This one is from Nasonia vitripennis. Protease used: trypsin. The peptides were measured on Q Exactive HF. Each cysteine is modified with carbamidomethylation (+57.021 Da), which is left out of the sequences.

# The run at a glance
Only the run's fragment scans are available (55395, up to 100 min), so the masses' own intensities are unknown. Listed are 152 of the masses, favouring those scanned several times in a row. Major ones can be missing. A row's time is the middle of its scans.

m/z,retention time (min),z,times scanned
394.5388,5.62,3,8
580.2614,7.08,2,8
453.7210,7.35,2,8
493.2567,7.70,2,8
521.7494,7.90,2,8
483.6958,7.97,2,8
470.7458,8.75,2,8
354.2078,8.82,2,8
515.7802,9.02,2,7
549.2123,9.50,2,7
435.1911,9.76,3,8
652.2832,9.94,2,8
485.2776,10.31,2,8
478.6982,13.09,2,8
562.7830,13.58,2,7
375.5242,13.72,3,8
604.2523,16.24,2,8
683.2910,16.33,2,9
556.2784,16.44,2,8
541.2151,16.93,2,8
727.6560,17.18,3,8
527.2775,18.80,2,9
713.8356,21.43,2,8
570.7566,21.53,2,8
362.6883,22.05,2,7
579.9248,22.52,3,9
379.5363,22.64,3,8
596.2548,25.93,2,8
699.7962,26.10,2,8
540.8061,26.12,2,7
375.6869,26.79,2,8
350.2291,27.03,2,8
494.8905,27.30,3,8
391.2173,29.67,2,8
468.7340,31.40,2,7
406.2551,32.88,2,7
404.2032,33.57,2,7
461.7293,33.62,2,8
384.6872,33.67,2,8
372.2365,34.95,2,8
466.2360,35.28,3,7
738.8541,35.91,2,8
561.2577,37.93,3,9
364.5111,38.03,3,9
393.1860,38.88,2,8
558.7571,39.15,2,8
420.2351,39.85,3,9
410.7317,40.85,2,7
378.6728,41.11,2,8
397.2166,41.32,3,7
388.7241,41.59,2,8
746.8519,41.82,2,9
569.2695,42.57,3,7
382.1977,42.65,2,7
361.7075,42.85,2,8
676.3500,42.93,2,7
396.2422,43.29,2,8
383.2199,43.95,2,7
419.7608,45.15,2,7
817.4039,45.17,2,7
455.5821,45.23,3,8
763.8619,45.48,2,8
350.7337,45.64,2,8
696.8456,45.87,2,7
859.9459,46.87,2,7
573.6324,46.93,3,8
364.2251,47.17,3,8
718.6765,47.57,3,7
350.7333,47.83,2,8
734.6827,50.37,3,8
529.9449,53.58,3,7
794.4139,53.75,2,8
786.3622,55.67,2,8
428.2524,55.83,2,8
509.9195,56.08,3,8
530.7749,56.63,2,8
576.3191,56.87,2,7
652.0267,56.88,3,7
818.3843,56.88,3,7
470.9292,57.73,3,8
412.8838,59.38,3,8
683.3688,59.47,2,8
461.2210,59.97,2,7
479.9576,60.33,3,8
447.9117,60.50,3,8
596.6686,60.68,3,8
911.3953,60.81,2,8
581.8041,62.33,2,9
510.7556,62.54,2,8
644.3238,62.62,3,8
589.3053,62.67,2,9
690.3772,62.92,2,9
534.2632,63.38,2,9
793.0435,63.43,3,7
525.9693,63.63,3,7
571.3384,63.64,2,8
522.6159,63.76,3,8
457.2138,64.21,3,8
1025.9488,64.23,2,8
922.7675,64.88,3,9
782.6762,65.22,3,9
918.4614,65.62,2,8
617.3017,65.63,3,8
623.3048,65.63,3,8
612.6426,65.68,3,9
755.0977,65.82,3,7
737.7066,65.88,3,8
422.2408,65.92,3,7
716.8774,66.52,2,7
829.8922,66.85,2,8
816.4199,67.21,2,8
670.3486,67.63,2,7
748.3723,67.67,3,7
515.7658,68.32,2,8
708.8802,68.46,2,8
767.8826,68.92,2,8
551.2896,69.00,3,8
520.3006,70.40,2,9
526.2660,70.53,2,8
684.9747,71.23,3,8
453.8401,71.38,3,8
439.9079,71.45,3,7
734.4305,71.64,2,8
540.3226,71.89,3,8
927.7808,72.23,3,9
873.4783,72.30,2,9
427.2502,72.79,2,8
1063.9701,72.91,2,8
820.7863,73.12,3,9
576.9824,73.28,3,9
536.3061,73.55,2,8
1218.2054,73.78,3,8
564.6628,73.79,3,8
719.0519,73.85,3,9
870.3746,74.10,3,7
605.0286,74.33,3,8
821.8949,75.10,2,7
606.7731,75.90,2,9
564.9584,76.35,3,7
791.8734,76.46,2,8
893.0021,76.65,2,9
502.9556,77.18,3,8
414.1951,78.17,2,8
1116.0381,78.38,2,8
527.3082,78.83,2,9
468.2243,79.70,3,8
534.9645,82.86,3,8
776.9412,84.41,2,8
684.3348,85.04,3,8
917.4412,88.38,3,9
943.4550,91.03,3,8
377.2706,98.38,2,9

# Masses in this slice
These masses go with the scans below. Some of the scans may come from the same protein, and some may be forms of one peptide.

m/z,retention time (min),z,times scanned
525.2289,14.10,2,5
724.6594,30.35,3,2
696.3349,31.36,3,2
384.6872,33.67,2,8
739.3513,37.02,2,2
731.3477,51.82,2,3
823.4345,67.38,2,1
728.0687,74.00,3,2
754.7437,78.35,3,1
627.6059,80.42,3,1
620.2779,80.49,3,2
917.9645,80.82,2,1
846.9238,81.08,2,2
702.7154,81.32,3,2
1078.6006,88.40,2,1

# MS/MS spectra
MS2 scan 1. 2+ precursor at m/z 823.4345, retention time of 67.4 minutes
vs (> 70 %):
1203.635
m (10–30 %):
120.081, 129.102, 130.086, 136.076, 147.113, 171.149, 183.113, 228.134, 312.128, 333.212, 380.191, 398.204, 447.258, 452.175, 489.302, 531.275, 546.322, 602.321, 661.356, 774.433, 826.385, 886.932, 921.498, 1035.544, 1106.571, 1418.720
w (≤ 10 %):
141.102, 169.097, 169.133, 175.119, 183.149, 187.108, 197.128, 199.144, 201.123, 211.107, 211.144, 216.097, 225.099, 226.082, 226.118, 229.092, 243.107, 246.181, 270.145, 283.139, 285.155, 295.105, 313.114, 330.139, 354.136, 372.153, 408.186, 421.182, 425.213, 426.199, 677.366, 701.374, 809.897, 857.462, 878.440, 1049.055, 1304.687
Candidate: LNGGTPANFLDVGGSVK
ID confidence: very strong, 99%
Other possibilities: none close
Protein: Succinate--CoA ligase [GDP-forming] subunit beta, mitochondrial (100123453, A0A7M7QLG8)
Identified fragments:
mz,ion
147.113,y1 +K
246.181,y2 +V
333.212,y3 +S
447.258,y5 +GG
546.322,y6 +V
661.356,y7 +D
774.433,y8 +L
921.498,y9 +F
1035.544,y10 +N
1106.571,y11 +A
1203.635,y12 +P
602.321,y12²⁺
1304.687,y13 +T
1418.720,y15 +GG
228.134,b2 +LN
285.155,b3 +G
129.102,y1-H2O
130.086,y1-NH3
211.107,b2-NH3
425.213,b5-H2O
426.199,b5-NH3
141.102,int(PA-CO)
169.097,int(PA)
187.108,int(SV)
216.097,int(GGT)
229.092,int(NGG)
270.145,int(TPA)
283.139,int(PAN)
330.139,int(NGGT)
120.081,Imm-F

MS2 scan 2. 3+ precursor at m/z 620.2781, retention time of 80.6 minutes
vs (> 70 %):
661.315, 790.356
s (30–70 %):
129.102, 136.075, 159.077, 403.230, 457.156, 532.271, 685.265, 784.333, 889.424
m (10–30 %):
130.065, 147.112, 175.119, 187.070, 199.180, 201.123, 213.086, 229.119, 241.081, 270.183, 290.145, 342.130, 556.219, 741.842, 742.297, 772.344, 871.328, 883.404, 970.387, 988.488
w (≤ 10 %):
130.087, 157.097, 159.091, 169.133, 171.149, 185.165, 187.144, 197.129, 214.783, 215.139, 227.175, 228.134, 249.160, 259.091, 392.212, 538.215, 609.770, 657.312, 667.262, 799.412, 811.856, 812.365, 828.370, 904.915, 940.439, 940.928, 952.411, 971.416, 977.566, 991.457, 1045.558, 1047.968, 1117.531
Candidate: DAPDEDVEVVEEELRD
ID confidence: very strong, 99%
Other possibilities: none close
Protein: Tubulin beta chain (100113958, A0A7M7LMH5)
Identified fragments:
mz,ion
290.145,y2 +RD
403.230,y3 +L
532.271,y4 +E
661.315,y5 +E
790.356,y6 +E
889.424,y7 +V
988.488,y8 +V
1117.531,y9 +E
187.070,b2 +DA
742.297,b7
871.328,b8 +E
970.387,b9 +V
772.344,y6-H2O
657.312,y11-H2O²⁺
828.370,y14-NH3²⁺
159.077,a2
201.123,int(VE-CO)
213.086,int(PD)
229.119,int(VE)
241.081,int(EE-H2O)
259.091,int(EE)
342.130,int(PDE)
457.156,int(PDED)
685.265,int(PDEDVE)

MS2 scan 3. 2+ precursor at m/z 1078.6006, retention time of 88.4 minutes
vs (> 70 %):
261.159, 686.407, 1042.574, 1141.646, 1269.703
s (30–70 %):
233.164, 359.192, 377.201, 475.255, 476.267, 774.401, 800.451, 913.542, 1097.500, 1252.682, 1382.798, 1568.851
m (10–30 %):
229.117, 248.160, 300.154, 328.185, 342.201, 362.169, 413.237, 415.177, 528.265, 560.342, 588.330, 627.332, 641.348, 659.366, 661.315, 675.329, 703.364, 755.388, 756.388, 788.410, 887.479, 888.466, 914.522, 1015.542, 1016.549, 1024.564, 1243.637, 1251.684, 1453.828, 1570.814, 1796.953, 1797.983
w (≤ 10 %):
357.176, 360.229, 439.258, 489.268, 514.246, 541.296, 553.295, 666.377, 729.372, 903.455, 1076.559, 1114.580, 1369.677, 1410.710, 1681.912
Candidate: LFVDIDALQVEINPLVETK
ID confidence: very strong, 99%
Other possibilities: none close
Protein: Succinate--CoA ligase [GDP-forming] subunit beta, mitochondrial (100123453, A0A7M7QLG8)
Identified fragments:
mz,ion
248.160,y2 +TK
377.201,y3 +E
476.267,y4 +V
686.407,y6 +PL
800.451,y7 +N
913.542,y8 +I
1042.574,y9 +E
1141.646,y10 +V
1269.703,y11 +Q
1382.798,y12 +L
1453.828,y13 +A
1568.851,y14 +D
1681.912,y15 +I
1796.953,y16 +D
261.159,b2 +LF
360.229,b3 +V
475.255,b4 +D
588.330,b5 +I
703.364,b6 +D
774.401,b7 +A
887.479,b8 +L
1015.542,b9 +Q
1243.637,b11 +VE
359.192,y3-H2O
1024.564,y9-H2O
1251.684,y11-H2O
1252.682,y11-NH3
756.388,b7-H2O
233.164,a2
560.342,a5
229.117,int(DI)
300.154,int(IDA)
328.185,int(VDI)
342.201,int(VEI)
357.176,int(QVE)
362.169,int(FVD)
413.237,int(IDAL)
1016.549,b9+i

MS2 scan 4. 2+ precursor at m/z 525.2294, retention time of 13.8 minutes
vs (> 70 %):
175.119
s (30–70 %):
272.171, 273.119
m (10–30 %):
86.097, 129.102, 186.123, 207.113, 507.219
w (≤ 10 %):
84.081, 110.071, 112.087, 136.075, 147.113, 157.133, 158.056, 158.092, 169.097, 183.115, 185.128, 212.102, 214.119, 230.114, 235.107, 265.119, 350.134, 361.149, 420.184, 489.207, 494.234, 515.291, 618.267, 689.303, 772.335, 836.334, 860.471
Candidate: NVM(+15.99)AACDPR
ID confidence: very strong, 99%
Other possibilities: none close
Protein: Tubulin beta chain (100113958, A0A7M7LMH5)
Identified fragments:
mz,ion
175.119,y1 +R
272.171,y2 +P
618.267,y5 +ACD
689.303,y6 +A
836.334,y7 +M(+15.99)
214.119,b2 +NV
158.092,y1-NH3
772.335,y7-CH4SO
186.123,a2
112.087,Imm-R-NH3

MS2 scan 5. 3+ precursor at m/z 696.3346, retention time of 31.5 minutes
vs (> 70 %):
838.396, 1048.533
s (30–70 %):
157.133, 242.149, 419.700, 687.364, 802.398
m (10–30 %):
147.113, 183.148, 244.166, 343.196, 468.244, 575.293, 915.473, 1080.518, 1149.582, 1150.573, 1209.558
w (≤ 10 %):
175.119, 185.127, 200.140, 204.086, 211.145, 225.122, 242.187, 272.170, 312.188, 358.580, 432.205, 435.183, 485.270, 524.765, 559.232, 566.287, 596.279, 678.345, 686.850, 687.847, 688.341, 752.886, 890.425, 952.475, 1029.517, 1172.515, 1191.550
Candidate: IKNEDDNQTNIDESNLPK
ID confidence: very strong, 99%
Other possibilities: none close
Protein: Cilia- and flagella-associated protein 126 (A0A7M7HCD6)
Identified fragments:
mz,ion
147.113,y1 +K
244.166,y2 +P
687.364,y6
802.398,y7 +D
915.473,y8 +I
1029.517,y9 +N
686.850,y12²⁺ +NQT
242.187,b2 +IK
485.270,b4 +NE
1172.515,b10
468.244,b4-NH3
Likely co-fragmented peptide: LQTPIPTAHCPR/2 at m/z 695.87, with y1 175.119, b2 242.149, y2 272.170, b3 343.196, y3 432.205, y7 838.396, y9 1048.533, y10 1149.582

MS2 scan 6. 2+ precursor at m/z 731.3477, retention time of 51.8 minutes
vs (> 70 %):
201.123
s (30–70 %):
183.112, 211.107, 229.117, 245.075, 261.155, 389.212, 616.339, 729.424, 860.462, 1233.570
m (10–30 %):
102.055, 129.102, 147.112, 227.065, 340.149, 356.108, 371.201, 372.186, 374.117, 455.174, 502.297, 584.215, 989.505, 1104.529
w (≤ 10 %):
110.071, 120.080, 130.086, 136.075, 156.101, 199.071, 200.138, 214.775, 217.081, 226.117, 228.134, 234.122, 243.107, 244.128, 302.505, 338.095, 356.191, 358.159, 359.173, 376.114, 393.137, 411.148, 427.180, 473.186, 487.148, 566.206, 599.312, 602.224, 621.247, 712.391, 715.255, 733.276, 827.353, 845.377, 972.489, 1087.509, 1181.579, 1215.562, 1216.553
Candidate: EVEDEMLNIQNK
ID confidence: very strong, 99%
Other possibilities: none close
Protein: Tubulin beta chain (100113958, A0A7M7LMH5)
Identified fragments:
mz,ion
147.112,y1 +K
261.155,y2 +N
389.212,y3 +Q
502.297,y4 +I
616.339,y5 +N
729.424,y6 +L
860.462,y7 +M
989.505,y8 +E
1104.529,y9 +D
1233.570,y10 +E
229.117,b2 +EV
358.159,b3 +E
473.186,b4 +D
602.224,b5 +E
129.102,y1-H2O
130.086,y1-NH3
244.128,y2-NH3
371.201,y3-H2O
372.186,y3-NH3
599.312,y5-NH3
712.391,y6-NH3
1087.509,y9-NH3
1215.562,y10-H2O
1216.553,y10-NH3
211.107,b2-H2O
340.149,b3-H2O
455.174,b4-H2O
584.215,b5-H2O
715.255,b6-H2O
102.055,a1
201.123,a2
200.138,int(LN-CO)
217.081,int(ED-CO)
227.065,int(ED-H2O)
228.134,int(LN)
243.107,int(QN)
245.075,int(ED)
356.108,int(EDE-H2O)
356.191,int(NIQ)
359.173,int(MLN)
374.117,int(EDE)
376.114,int(DEM)

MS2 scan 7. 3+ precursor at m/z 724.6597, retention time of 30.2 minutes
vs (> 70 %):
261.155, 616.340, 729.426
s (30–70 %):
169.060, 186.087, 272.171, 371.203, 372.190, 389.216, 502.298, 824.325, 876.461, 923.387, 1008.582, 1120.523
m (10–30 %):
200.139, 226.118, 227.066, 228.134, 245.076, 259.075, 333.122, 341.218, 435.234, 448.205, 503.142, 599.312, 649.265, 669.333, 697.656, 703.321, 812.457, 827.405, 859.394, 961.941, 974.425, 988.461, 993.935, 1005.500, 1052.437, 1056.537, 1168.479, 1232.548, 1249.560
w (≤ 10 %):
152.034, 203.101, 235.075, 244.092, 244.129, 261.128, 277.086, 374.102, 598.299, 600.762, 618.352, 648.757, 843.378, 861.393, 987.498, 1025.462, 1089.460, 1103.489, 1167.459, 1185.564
Against scan 6, this peptide measures about 710.28 Da heavier. Shared peaks include scan 6's y2, y3, y4, y5 and y6.
Candidate: GQMSM(+31.99)KEVEDEM(+15.99)LNIQNK
ID confidence: weak, 60%
Other possibilities: GQM(+31.99)SMKEVEDEM(+15.99)LNIQNK [very weak, 30%]
The doubt is over which residue is modified.
Protein: Tubulin beta chain (100113958, A0A7M7LMH5)
Identified fragments, taking the likeliest candidate:
mz,ion
261.155,y2 +NK
389.216,y3 +Q
502.298,y4 +I
616.340,y5 +N
729.426,y6 +L
876.461,y7 +M(+15.99)
1005.500,y8 +E
1120.523,y9 +D
1249.560,y10 +E
993.935,y16²⁺
186.087,b2 +GQ
824.325,b7
923.387,b8 +V
1052.437,b9 +E
1167.459,b10 +D
648.757,b11²⁺ +E
244.129,y2-NH3
371.203,y3-H2O
372.190,y3-NH3
599.312,y5-NH3
812.457,y7-CH4SO
987.498,y8-H2O
1056.537,y9-CH4SO
1103.489,y9-NH3
1185.564,y10-CH4SO
1232.548,y10-NH3
961.941,y16-CH4SO²⁺
169.060,b2-NH3
703.321,parent-CH4SO³⁺
200.139,int(LN-CO)
227.066,int(ED-H2O)
228.134,int(LN)
245.076,int(ED)
259.075,int(EM(+15.99)-H2O)
261.128,int(M(+15.99)L)
277.086,int(EM(+15.99))
341.218,int(LNI)

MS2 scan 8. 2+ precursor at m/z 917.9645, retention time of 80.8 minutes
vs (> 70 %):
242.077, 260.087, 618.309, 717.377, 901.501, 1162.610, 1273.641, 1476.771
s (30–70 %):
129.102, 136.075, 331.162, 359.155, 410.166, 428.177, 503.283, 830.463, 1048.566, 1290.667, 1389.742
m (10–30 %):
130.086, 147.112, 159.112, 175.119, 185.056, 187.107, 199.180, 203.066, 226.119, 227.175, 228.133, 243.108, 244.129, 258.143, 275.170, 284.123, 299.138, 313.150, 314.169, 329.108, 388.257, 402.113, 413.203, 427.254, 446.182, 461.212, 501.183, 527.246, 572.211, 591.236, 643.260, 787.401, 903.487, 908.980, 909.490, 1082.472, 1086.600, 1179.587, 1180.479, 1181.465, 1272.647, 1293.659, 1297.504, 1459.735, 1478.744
Candidate: DSGVSVQNFAIVDDLQK
ID confidence: very strong, 99%
Other possibilities: none close
Protein: Succinate--CoA ligase [GDP-forming] subunit beta, mitochondrial (100123453, A0A7M7QLG8)
Identified fragments:
mz,ion
147.112,y1 +K
275.170,y2 +Q
388.257,y3 +L
503.283,y4 +D
618.309,y5 +D
717.377,y6 +V
830.463,y7 +I
901.501,y8 +A
1048.566,y9 +F
1162.610,y10 +N
1290.667,y11 +Q
1389.742,y12 +V
1476.771,y13 +S
203.066,b2 +DS
260.087,b3 +G
359.155,b4 +V
446.182,b5 +S
129.102,y1-H2O
130.086,y1-NH3
258.143,y2-NH3
1272.647,y11-H2O
1273.641,y11-NH3
1459.735,y13-NH3
185.056,b2-H2O
242.077,b3-H2O
428.177,b5-H2O
527.246,b6-H2O
331.162,a4
159.112,int(VS-CO)
187.107,int(VS)
226.119,int(SGV-H2O)
228.133,int(VQ)
243.108,int(QN)
244.129,int(SGV)
461.212,int(QNFA)

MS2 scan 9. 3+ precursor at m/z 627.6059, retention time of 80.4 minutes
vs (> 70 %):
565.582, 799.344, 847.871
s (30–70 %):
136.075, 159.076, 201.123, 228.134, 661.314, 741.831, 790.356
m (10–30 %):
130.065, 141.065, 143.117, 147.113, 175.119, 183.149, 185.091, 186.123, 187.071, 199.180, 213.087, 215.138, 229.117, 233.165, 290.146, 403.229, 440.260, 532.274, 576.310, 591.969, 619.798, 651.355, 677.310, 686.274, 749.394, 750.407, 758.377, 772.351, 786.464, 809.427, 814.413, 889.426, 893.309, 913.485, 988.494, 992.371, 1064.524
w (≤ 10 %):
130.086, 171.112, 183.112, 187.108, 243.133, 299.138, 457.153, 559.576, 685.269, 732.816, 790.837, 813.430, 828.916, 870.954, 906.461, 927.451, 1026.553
Against scan 2, the neutral mass is about 21.98 Da heavier. Shared peaks include that scan's b2, y2, y3, y4, y5, y6, y7 and y8. Moved by the same mass: scan 2's b8 to 893.309, b9 to 992.371.
Candidate: DAPDEDVEVVEEELRD and a sodium ion in place of a proton (+21.982 Da), position not fixed by the fragments
ID confidence: strong, 90%
Other possibilities: none close
Protein: Tubulin beta chain (100113958, A0A7M7LMH5)
Identified fragments:
mz,ion
290.146,y2 +RD
403.229,y3 +L
532.274,y4 +E
661.314,y5 +E
790.356,y6 +E
889.426,y7 +V
988.494,y8 +V
619.798,y10²⁺ +VE(+21.98)
677.310,y11²⁺ +D
741.831,y12²⁺ +E
799.344,y13²⁺ +D
847.871,y14²⁺ +P
565.582,y14³⁺
187.071,b2 +DA
893.309,b8
992.371,b9 +V
772.351,y6-H2O
790.837,y13-NH3²⁺
159.076,a2
185.091,int(PD-CO)
201.123,int(VE-CO)
213.087,int(PD)
215.138,int(EL-CO)
229.117,int(VE)
243.133,int(EL)
457.153,int(PDED)

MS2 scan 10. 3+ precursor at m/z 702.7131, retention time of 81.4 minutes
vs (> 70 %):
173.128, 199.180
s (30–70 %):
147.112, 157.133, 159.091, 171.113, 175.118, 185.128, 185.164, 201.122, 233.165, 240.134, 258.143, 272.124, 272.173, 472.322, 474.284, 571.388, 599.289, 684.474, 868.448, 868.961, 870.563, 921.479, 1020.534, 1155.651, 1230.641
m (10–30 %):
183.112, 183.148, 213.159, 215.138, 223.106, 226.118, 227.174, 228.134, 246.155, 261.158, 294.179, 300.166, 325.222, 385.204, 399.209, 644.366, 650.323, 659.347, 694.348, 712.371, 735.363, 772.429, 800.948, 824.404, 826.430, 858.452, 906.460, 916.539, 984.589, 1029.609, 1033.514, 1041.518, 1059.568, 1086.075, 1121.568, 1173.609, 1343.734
Candidate: GLSISGTFLGNSTVIHEVFK
ID confidence: very strong, 99%
Other possibilities: none close
Protein: Tubulin beta chain (100113958, A0A7M7LMH5)
Identified fragments:
mz,ion
147.112,y1 +K
294.179,y2 +F
659.347,y5 +HEV
772.429,y6 +I
1059.568,y9 +STV
1173.609,y10 +N
1230.641,y11 +G
1343.734,y12 +L
868.448,y16²⁺
171.113,b2 +GL
258.143,b3 +S
240.134,b3-H2O

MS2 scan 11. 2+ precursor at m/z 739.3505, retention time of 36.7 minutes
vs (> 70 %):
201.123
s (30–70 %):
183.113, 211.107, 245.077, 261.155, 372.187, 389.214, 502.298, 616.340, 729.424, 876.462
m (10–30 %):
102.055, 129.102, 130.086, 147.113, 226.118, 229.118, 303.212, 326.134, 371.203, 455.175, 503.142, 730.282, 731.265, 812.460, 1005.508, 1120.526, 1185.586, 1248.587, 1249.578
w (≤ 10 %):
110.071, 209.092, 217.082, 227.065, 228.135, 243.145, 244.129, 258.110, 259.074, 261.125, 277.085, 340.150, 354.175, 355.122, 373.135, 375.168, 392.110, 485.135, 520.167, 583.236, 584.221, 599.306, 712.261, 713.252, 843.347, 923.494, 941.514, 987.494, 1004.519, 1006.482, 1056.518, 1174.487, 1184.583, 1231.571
Against scan 6, the neutral mass is about 16.01 Da heavier. Recurring here: that scan's b2, y1, y2, y3, y4, y5 and y6. Shifted by that mass: scan 6's y7 to 876.462, y8 to 1005.508, y9 to 1120.526, y10 to 1249.578.
Candidate: EVEDEM(+15.99)LNIQNK
ID confidence: strong, 90%
Other possibilities: none close
Protein: Tubulin beta chain (100113958, A0A7M7LMH5)
Identified fragments:
mz,ion
147.113,y1 +K
261.155,y2 +N
389.214,y3 +Q
502.298,y4 +I
616.340,y5 +N
729.424,y6 +L
876.462,y7 +M(+15.99)
1005.508,y8 +E
1120.526,y9 +D
1249.578,y10 +E
229.118,b2 +EV
129.102,y1-H2O
130.086,y1-NH3
243.145,y2-H2O
244.129,y2-NH3
371.203,y3-H2O
372.187,y3-NH3
812.460,y7-CH4SO
987.494,y8-H2O
1231.571,y10-H2O
211.107,b2-H2O
340.150,b3-H2O
455.175,b4-H2O
584.221,b5-H2O
102.055,a1
201.123,a2
217.082,int(ED-CO)
227.065,int(ED-H2O)
228.135,int(LN)
245.077,int(ED)
259.074,int(EM(+15.99)-H2O)
261.125,int(M(+15.99)L)
277.085,int(EM(+15.99))
375.168,int(M(+15.99)LN)
392.110,int(DEM(+15.99))

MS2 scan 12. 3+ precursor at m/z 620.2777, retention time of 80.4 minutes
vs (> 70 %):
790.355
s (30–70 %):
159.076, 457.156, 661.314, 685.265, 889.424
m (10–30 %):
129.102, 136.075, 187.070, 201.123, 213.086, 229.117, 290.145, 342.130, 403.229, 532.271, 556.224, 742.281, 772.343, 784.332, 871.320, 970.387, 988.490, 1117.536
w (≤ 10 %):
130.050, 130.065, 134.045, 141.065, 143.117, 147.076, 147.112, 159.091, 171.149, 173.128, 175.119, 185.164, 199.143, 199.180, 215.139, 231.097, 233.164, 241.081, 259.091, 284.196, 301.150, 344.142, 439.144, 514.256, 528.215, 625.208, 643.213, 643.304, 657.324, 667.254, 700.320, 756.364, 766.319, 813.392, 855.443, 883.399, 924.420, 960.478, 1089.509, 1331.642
Same precursor as scan 2 and at about the same time. Recurring here: scan 2's y2, y3, y4, y5, y6, y7, y8 and y9.
Candidate: DAPDEDVEVVEEELRD
ID confidence: very strong, 99%
Other possibilities: none close
Protein: Tubulin beta chain (100113958, A0A7M7LMH5)
Identified fragments:
mz,ion
134.045,y1 +D
290.145,y2 +R
403.229,y3 +L
532.271,y4 +E
661.314,y5 +E
790.355,y6 +E
889.424,y7 +V
988.490,y8 +V
1117.536,y9 +E
187.070,b2 +DA
643.213,b6
742.281,b7 +V
871.320,b8 +E
514.256,y4-H2O
643.304,y5-H2O
772.343,y6-H2O
625.208,b6-H2O
159.076,a2
171.149,int(VV-CO)
199.143,int(VV)
201.123,int(VE-CO)
213.086,int(PD)
229.117,int(VE)
231.097,int(EE-CO)
241.081,int(EE-H2O)
259.091,int(EE)
342.130,int(PDE)
344.142,int(EDV)
457.156,int(PDED)
556.224,int(PDEDV)
685.265,int(PDEDVE)

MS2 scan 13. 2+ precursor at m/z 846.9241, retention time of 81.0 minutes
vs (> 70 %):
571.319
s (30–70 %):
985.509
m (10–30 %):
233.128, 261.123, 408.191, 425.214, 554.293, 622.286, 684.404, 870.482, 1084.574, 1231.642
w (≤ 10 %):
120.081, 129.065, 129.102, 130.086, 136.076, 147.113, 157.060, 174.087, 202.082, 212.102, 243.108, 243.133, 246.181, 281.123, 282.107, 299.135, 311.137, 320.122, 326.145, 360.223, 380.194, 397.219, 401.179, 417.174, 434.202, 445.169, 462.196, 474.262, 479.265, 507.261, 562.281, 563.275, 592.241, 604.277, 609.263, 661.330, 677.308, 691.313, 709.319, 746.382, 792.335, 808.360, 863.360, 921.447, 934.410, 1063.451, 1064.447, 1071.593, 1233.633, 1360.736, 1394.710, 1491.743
Candidate: NSPYFVDWIPNNVK
ID confidence: very strong, 99%
Other possibilities: none close
Protein: Tubulin beta chain (100113958, A0A7M7LMH5)
Identified fragments:
mz,ion
147.113,y1 +K
246.181,y2 +V
360.223,y3 +N
474.262,y4 +N
571.319,y5 +P
684.404,y6 +I
870.482,y7 +W
985.509,y8 +D
1084.574,y9 +V
1231.642,y10 +F
1394.710,y11 +Y
1491.743,y12 +P
746.382,y12²⁺
202.082,b2 +NS
299.135,b3 +P
462.196,b4 +Y
609.263,b5 +F
129.102,y1-H2O
130.086,y1-NH3
554.293,y5-NH3
281.123,b3-H2O
282.107,b3-NH3
445.169,b4-NH3
592.241,b5-NH3
691.313,b6-NH3
174.087,a2
434.202,a4
212.102,int(PN)
233.128,int(PY-CO)
261.123,int(PY)
311.137,int(YF)
326.145,int(PNN)
401.179,int(VDW)
408.191,int(PYF)
425.214,int(PNNV)
507.261,int(PYFV)
622.286,int(PYFVD)
808.360,int(PYFVDW)
120.081,Imm-F
136.076,Imm-Y
Likely co-fragmented peptide: KPLNQIFTQFAALEAADDGSGDVK/3 at m/z 845.77, with y6 562.281, y7 677.308, y8 792.335, y10 934.410, y11 1063.451

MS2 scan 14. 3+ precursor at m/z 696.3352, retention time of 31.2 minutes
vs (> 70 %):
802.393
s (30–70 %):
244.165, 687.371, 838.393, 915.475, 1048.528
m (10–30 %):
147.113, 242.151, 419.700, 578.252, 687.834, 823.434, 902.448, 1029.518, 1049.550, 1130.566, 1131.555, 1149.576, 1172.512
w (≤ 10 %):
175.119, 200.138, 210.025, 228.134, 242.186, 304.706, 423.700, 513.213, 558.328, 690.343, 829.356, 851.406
The same precursor as scan 5 and at about the same time. Recurring here: that scan's b2, b10, y1, y2, y6, y7, y8 and y9.
Candidate: IKNEDDNQTNIDESNLPK
ID confidence: very strong, 99%
Other possibilities: none close
Protein: Cilia- and flagella-associated protein 126 (A0A7M7HCD6)
Identified fragments:
mz,ion
147.113,y1 +K
244.165,y2 +P
558.328,y5 +SNL
687.371,y6 +E
802.393,y7 +D
915.475,y8 +I
1029.518,y9 +N
1130.566,y10 +T
242.186,b2 +IK
1172.512,b10
578.252,b10-NH3²⁺
200.138,int(NI-CO)
228.134,int(NI)

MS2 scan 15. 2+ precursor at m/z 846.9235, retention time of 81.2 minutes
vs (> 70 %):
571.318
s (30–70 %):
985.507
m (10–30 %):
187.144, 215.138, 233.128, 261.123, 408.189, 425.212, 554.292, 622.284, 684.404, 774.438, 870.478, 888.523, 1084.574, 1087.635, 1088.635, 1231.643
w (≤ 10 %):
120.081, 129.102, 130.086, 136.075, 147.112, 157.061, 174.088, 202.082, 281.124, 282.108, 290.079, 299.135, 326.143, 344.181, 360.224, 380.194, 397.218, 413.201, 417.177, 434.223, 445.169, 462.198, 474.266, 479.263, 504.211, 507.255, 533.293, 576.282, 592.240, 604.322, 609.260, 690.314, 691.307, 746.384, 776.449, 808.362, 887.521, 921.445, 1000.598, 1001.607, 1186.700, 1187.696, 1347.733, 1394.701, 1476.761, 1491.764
Same precursor as scan 13 and at about the same time. Recurring here: scan 13's y6, y7, y8, y9, y10, y11, y12 and y12²⁺.
Candidate: NSPYFVDWIPNNVK
ID confidence: very strong, 99%
Other possibilities: none close
Protein: Tubulin beta chain (100113958, A0A7M7LMH5)
Identified fragments:
mz,ion
147.112,y1 +K
360.224,y3 +NV
474.266,y4 +N
571.318,y5 +P
684.404,y6 +I
870.478,y7 +W
985.507,y8 +D
1084.574,y9 +V
1231.643,y10 +F
1394.701,y11 +Y
1491.764,y12 +P
746.384,y12²⁺
202.082,b2 +NS
299.135,b3 +P
462.198,b4 +Y
609.260,b5 +F
129.102,y1-H2O
130.086,y1-NH3
554.292,y5-NH3
281.124,b3-H2O
282.108,b3-NH3
445.169,b4-NH3
592.240,b5-NH3
690.314,b6-H2O
691.307,b6-NH3
174.088,a2
233.128,int(PY-CO)
261.123,int(PY)
326.143,int(PNN)
408.189,int(PYF)
425.212,int(PNNV)
622.284,int(PYFVD)
808.362,int(PYFVDW)
120.081,Imm-F
136.075,Imm-Y

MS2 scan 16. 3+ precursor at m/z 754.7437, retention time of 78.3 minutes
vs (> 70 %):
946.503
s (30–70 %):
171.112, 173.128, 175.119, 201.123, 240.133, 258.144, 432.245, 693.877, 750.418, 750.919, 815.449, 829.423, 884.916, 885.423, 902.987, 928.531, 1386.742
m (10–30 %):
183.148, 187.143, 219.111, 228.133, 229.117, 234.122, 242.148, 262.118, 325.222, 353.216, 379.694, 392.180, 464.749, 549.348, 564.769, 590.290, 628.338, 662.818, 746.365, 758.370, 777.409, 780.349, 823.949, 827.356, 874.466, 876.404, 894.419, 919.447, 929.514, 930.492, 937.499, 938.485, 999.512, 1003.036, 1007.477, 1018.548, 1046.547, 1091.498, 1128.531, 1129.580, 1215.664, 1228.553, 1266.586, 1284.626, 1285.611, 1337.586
Compared with scan 10, this peptide measures about 156.09 Da heavier. Recurring here: that scan's b2 and b3. Moved by the same mass, divided by the ion's charge: scan 10's y5 to 815.449 (y6 here), y6 to 928.531 (y7 here), y9 to 1215.664 (y10 here), y11 to 1386.742 (y12 here), y16²⁺ to 946.503 (y17²⁺ here).
Candidate: GLSISGTFLGNSTVIHEVFKR
ID confidence: very strong, 99%
Other possibilities: none close
Protein: Tubulin beta chain (100113958, A0A7M7LMH5)
Identified fragments:
mz,ion
175.119,y1 +R
549.348,y4 +VFK
815.449,y6 +HE
928.531,y7 +I
1215.664,y10 +STV
1386.742,y12 +GN
693.877,y12²⁺
750.418,y13²⁺ +L
823.949,y14²⁺ +F
874.466,y15²⁺ +T
902.987,y16²⁺ +G
946.503,y17²⁺ +S
1003.036,y18²⁺ +I
1046.547,y19²⁺ +S
171.112,b2 +GL
258.144,b3 +S
937.499,y17-H2O²⁺
240.133,b3-H2O
353.216,b4-H2O
173.128,int(LS-CO)
201.123,int(LS)
229.117,int(EV)
750.919,y13²⁺+i

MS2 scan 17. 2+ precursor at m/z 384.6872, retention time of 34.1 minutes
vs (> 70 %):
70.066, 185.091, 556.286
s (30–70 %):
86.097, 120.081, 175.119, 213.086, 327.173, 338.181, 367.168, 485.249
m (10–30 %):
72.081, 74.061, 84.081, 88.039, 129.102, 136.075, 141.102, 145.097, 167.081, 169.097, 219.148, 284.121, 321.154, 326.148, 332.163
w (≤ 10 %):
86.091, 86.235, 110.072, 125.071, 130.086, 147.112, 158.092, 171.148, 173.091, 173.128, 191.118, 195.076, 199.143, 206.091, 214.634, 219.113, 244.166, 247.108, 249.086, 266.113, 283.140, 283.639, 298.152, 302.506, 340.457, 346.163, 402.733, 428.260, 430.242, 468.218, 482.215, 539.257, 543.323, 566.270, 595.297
Candidate: unassigned

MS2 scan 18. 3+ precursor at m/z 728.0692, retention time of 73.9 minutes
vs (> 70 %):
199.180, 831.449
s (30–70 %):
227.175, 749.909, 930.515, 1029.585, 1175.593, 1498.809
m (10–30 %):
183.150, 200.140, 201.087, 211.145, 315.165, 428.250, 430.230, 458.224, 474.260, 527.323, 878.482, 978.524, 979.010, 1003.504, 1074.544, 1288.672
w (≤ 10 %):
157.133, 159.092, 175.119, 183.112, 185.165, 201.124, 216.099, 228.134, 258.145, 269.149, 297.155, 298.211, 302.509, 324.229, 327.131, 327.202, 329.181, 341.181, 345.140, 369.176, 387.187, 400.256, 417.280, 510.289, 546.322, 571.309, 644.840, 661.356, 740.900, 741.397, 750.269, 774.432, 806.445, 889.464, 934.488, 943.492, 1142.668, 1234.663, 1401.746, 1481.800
Candidate: IIAESGLPILTANDLDEAAKK
ID confidence: very strong, 99%
Other possibilities: none close
Protein: Succinate--CoA ligase [GDP-forming] subunit beta, mitochondrial (100123453, A0A7M7QLG8)
Identified fragments:
mz,ion
417.280,y4
546.322,y5 +E
661.356,y6 +D
774.432,y7 +L
889.464,y8 +D
1003.504,y9 +N
1074.544,y10 +A
1175.593,y11 +T
1288.672,y12 +L
644.840,y12²⁺
1401.746,y13 +I
1498.809,y14 +P
749.909,y14²⁺
806.445,y15²⁺ +L
878.482,y17²⁺ +SG
978.524,y19²⁺ +AE
227.175,b2 +II
298.211,b3 +A
571.309,b6 +ESG
400.256,y4-NH3
1481.800,y14-NH3
740.900,y14-H2O²⁺
741.397,y14-NH3²⁺
934.488,y18-NH3²⁺
199.180,a2
183.150,int(LP-CO)
200.140,int(AK)
201.087,int(AE)
211.145,int(LP)
258.145,int(SGL)
324.229,int(LPI)
345.140,int(AESG)
387.187,int(ESGL)
Likely co-fragmented peptide: VTNIVVPQLNGFR/2 at m/z 728.92, with y1 175.119, b2 201.124, b3 315.165, b4 428.250, y7 831.449, y8 930.515, y9 1029.585, y10 1142.668

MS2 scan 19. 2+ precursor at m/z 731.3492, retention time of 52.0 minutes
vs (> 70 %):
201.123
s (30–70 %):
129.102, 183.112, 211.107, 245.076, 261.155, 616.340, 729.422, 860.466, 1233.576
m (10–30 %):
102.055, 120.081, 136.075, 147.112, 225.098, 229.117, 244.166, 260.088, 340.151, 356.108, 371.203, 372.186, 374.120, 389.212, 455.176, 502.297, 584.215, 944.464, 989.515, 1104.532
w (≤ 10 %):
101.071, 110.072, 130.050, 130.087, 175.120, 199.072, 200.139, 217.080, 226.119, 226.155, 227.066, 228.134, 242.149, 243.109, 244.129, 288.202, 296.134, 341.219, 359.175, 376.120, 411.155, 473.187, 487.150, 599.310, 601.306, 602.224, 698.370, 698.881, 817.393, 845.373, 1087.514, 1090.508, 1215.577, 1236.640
The same precursor as scan 6 and at about the same time. Recurring here: that scan's y3, y4, y5, y6, y7, y8, y9 and y10.
Candidate: EVEDEMLNIQNK
ID confidence: very strong, 99%
Other possibilities: none close
Protein: Tubulin beta chain (100113958, A0A7M7LMH5)
Identified fragments:
mz,ion
147.112,y1 +K
261.155,y2 +N
389.212,y3 +Q
502.297,y4 +I
616.340,y5 +N
729.422,y6 +L
860.466,y7 +M
989.515,y8 +E
1104.532,y9 +D
1233.576,y10 +E
229.117,b2 +EV
473.187,b4 +ED
602.224,b5 +E
129.102,y1-H2O
130.087,y1-NH3
244.129,y2-NH3
371.203,y3-H2O
372.186,y3-NH3
599.310,y5-NH3
1087.514,y9-NH3
211.107,b2-H2O
340.151,b3-H2O
455.176,b4-H2O
584.215,b5-H2O
102.055,a1
201.123,a2
200.139,int(LN-CO)
217.080,int(ED-CO)
227.066,int(ED-H2O)
228.134,int(LN)
242.149,int(IQ)
243.109,int(QN)
245.076,int(ED)
341.219,int(LNI)
356.108,int(EDE-H2O)
359.175,int(MLN)
374.120,int(EDE)
101.071,Imm-Q

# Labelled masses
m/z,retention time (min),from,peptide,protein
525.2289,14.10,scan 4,NVM(+15.99)AACDPR,Tubulin beta chain (A0A7M7LMH5)
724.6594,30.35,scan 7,GQMSM(+31.99)KEVEDEM(+15.99)LNIQNK (site uncertain),Tubulin beta chain (A0A7M7LMH5)
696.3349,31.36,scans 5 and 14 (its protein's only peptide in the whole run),IKNEDDNQTNIDESNLPK,Cilia- and flagella-associated protein 126 (A0A7M7HCD6) (rests on one peptide)
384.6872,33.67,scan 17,unknown,-
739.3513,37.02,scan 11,EVEDEM(+15.99)LNIQNK,Tubulin beta chain (A0A7M7LMH5)
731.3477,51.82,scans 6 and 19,EVEDEMLNIQNK,Tubulin beta chain (A0A7M7LMH5)
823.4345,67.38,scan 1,LNGGTPANFLDVGGSVK,"Succinate--CoA ligase [GDP-forming] subunit beta, mitochondrial (A0A7M7QLG8)"
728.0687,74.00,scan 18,IIAESGLPILTANDLDEAAKK,"Succinate--CoA ligase [GDP-forming] subunit beta, mitochondrial (A0A7M7QLG8)"
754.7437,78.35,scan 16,GLSISGTFLGNSTVIHEVFKR,Tubulin beta chain (A0A7M7LMH5)
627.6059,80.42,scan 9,DAPDEDVEVVEEELRD + a sodium ion in place of a proton (+21.982 Da) (site open),Tubulin beta chain (A0A7M7LMH5)
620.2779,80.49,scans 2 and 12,DAPDEDVEVVEEELRD,Tubulin beta chain (A0A7M7LMH5)
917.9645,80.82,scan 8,DSGVSVQNFAIVDDLQK,"Succinate--CoA ligase [GDP-forming] subunit beta, mitochondrial (A0A7M7QLG8)"
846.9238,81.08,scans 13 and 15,NSPYFVDWIPNNVK,Tubulin beta chain (A0A7M7LMH5)
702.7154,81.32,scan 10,GLSISGTFLGNSTVIHEVFK,Tubulin beta chain (A0A7M7LMH5)
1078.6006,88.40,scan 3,LFVDIDALQVEINPLVETK,"Succinate--CoA ligase [GDP-forming] subunit beta, mitochondrial (A0A7M7QLG8)"

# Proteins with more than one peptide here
- Scans 1, 3, 8 and 18: 4 peptides of Succinate--CoA ligase [GDP-forming] subunit beta, mitochondrial (100123453, A0A7M7QLG8). These scans cover residues 44-60, 225-243, 316-332 and 398-418 of its 441 residues.
- Scans 2, 4, 6, 7, 9, 10, 11, 12, 13, 15, 16 and 19: 7 peptides of Tubulin beta chain (100113958, A0A7M7LMH5). These scans cover residues 298-306, 319-350, 360-380 and 433-448 of its 448 residues.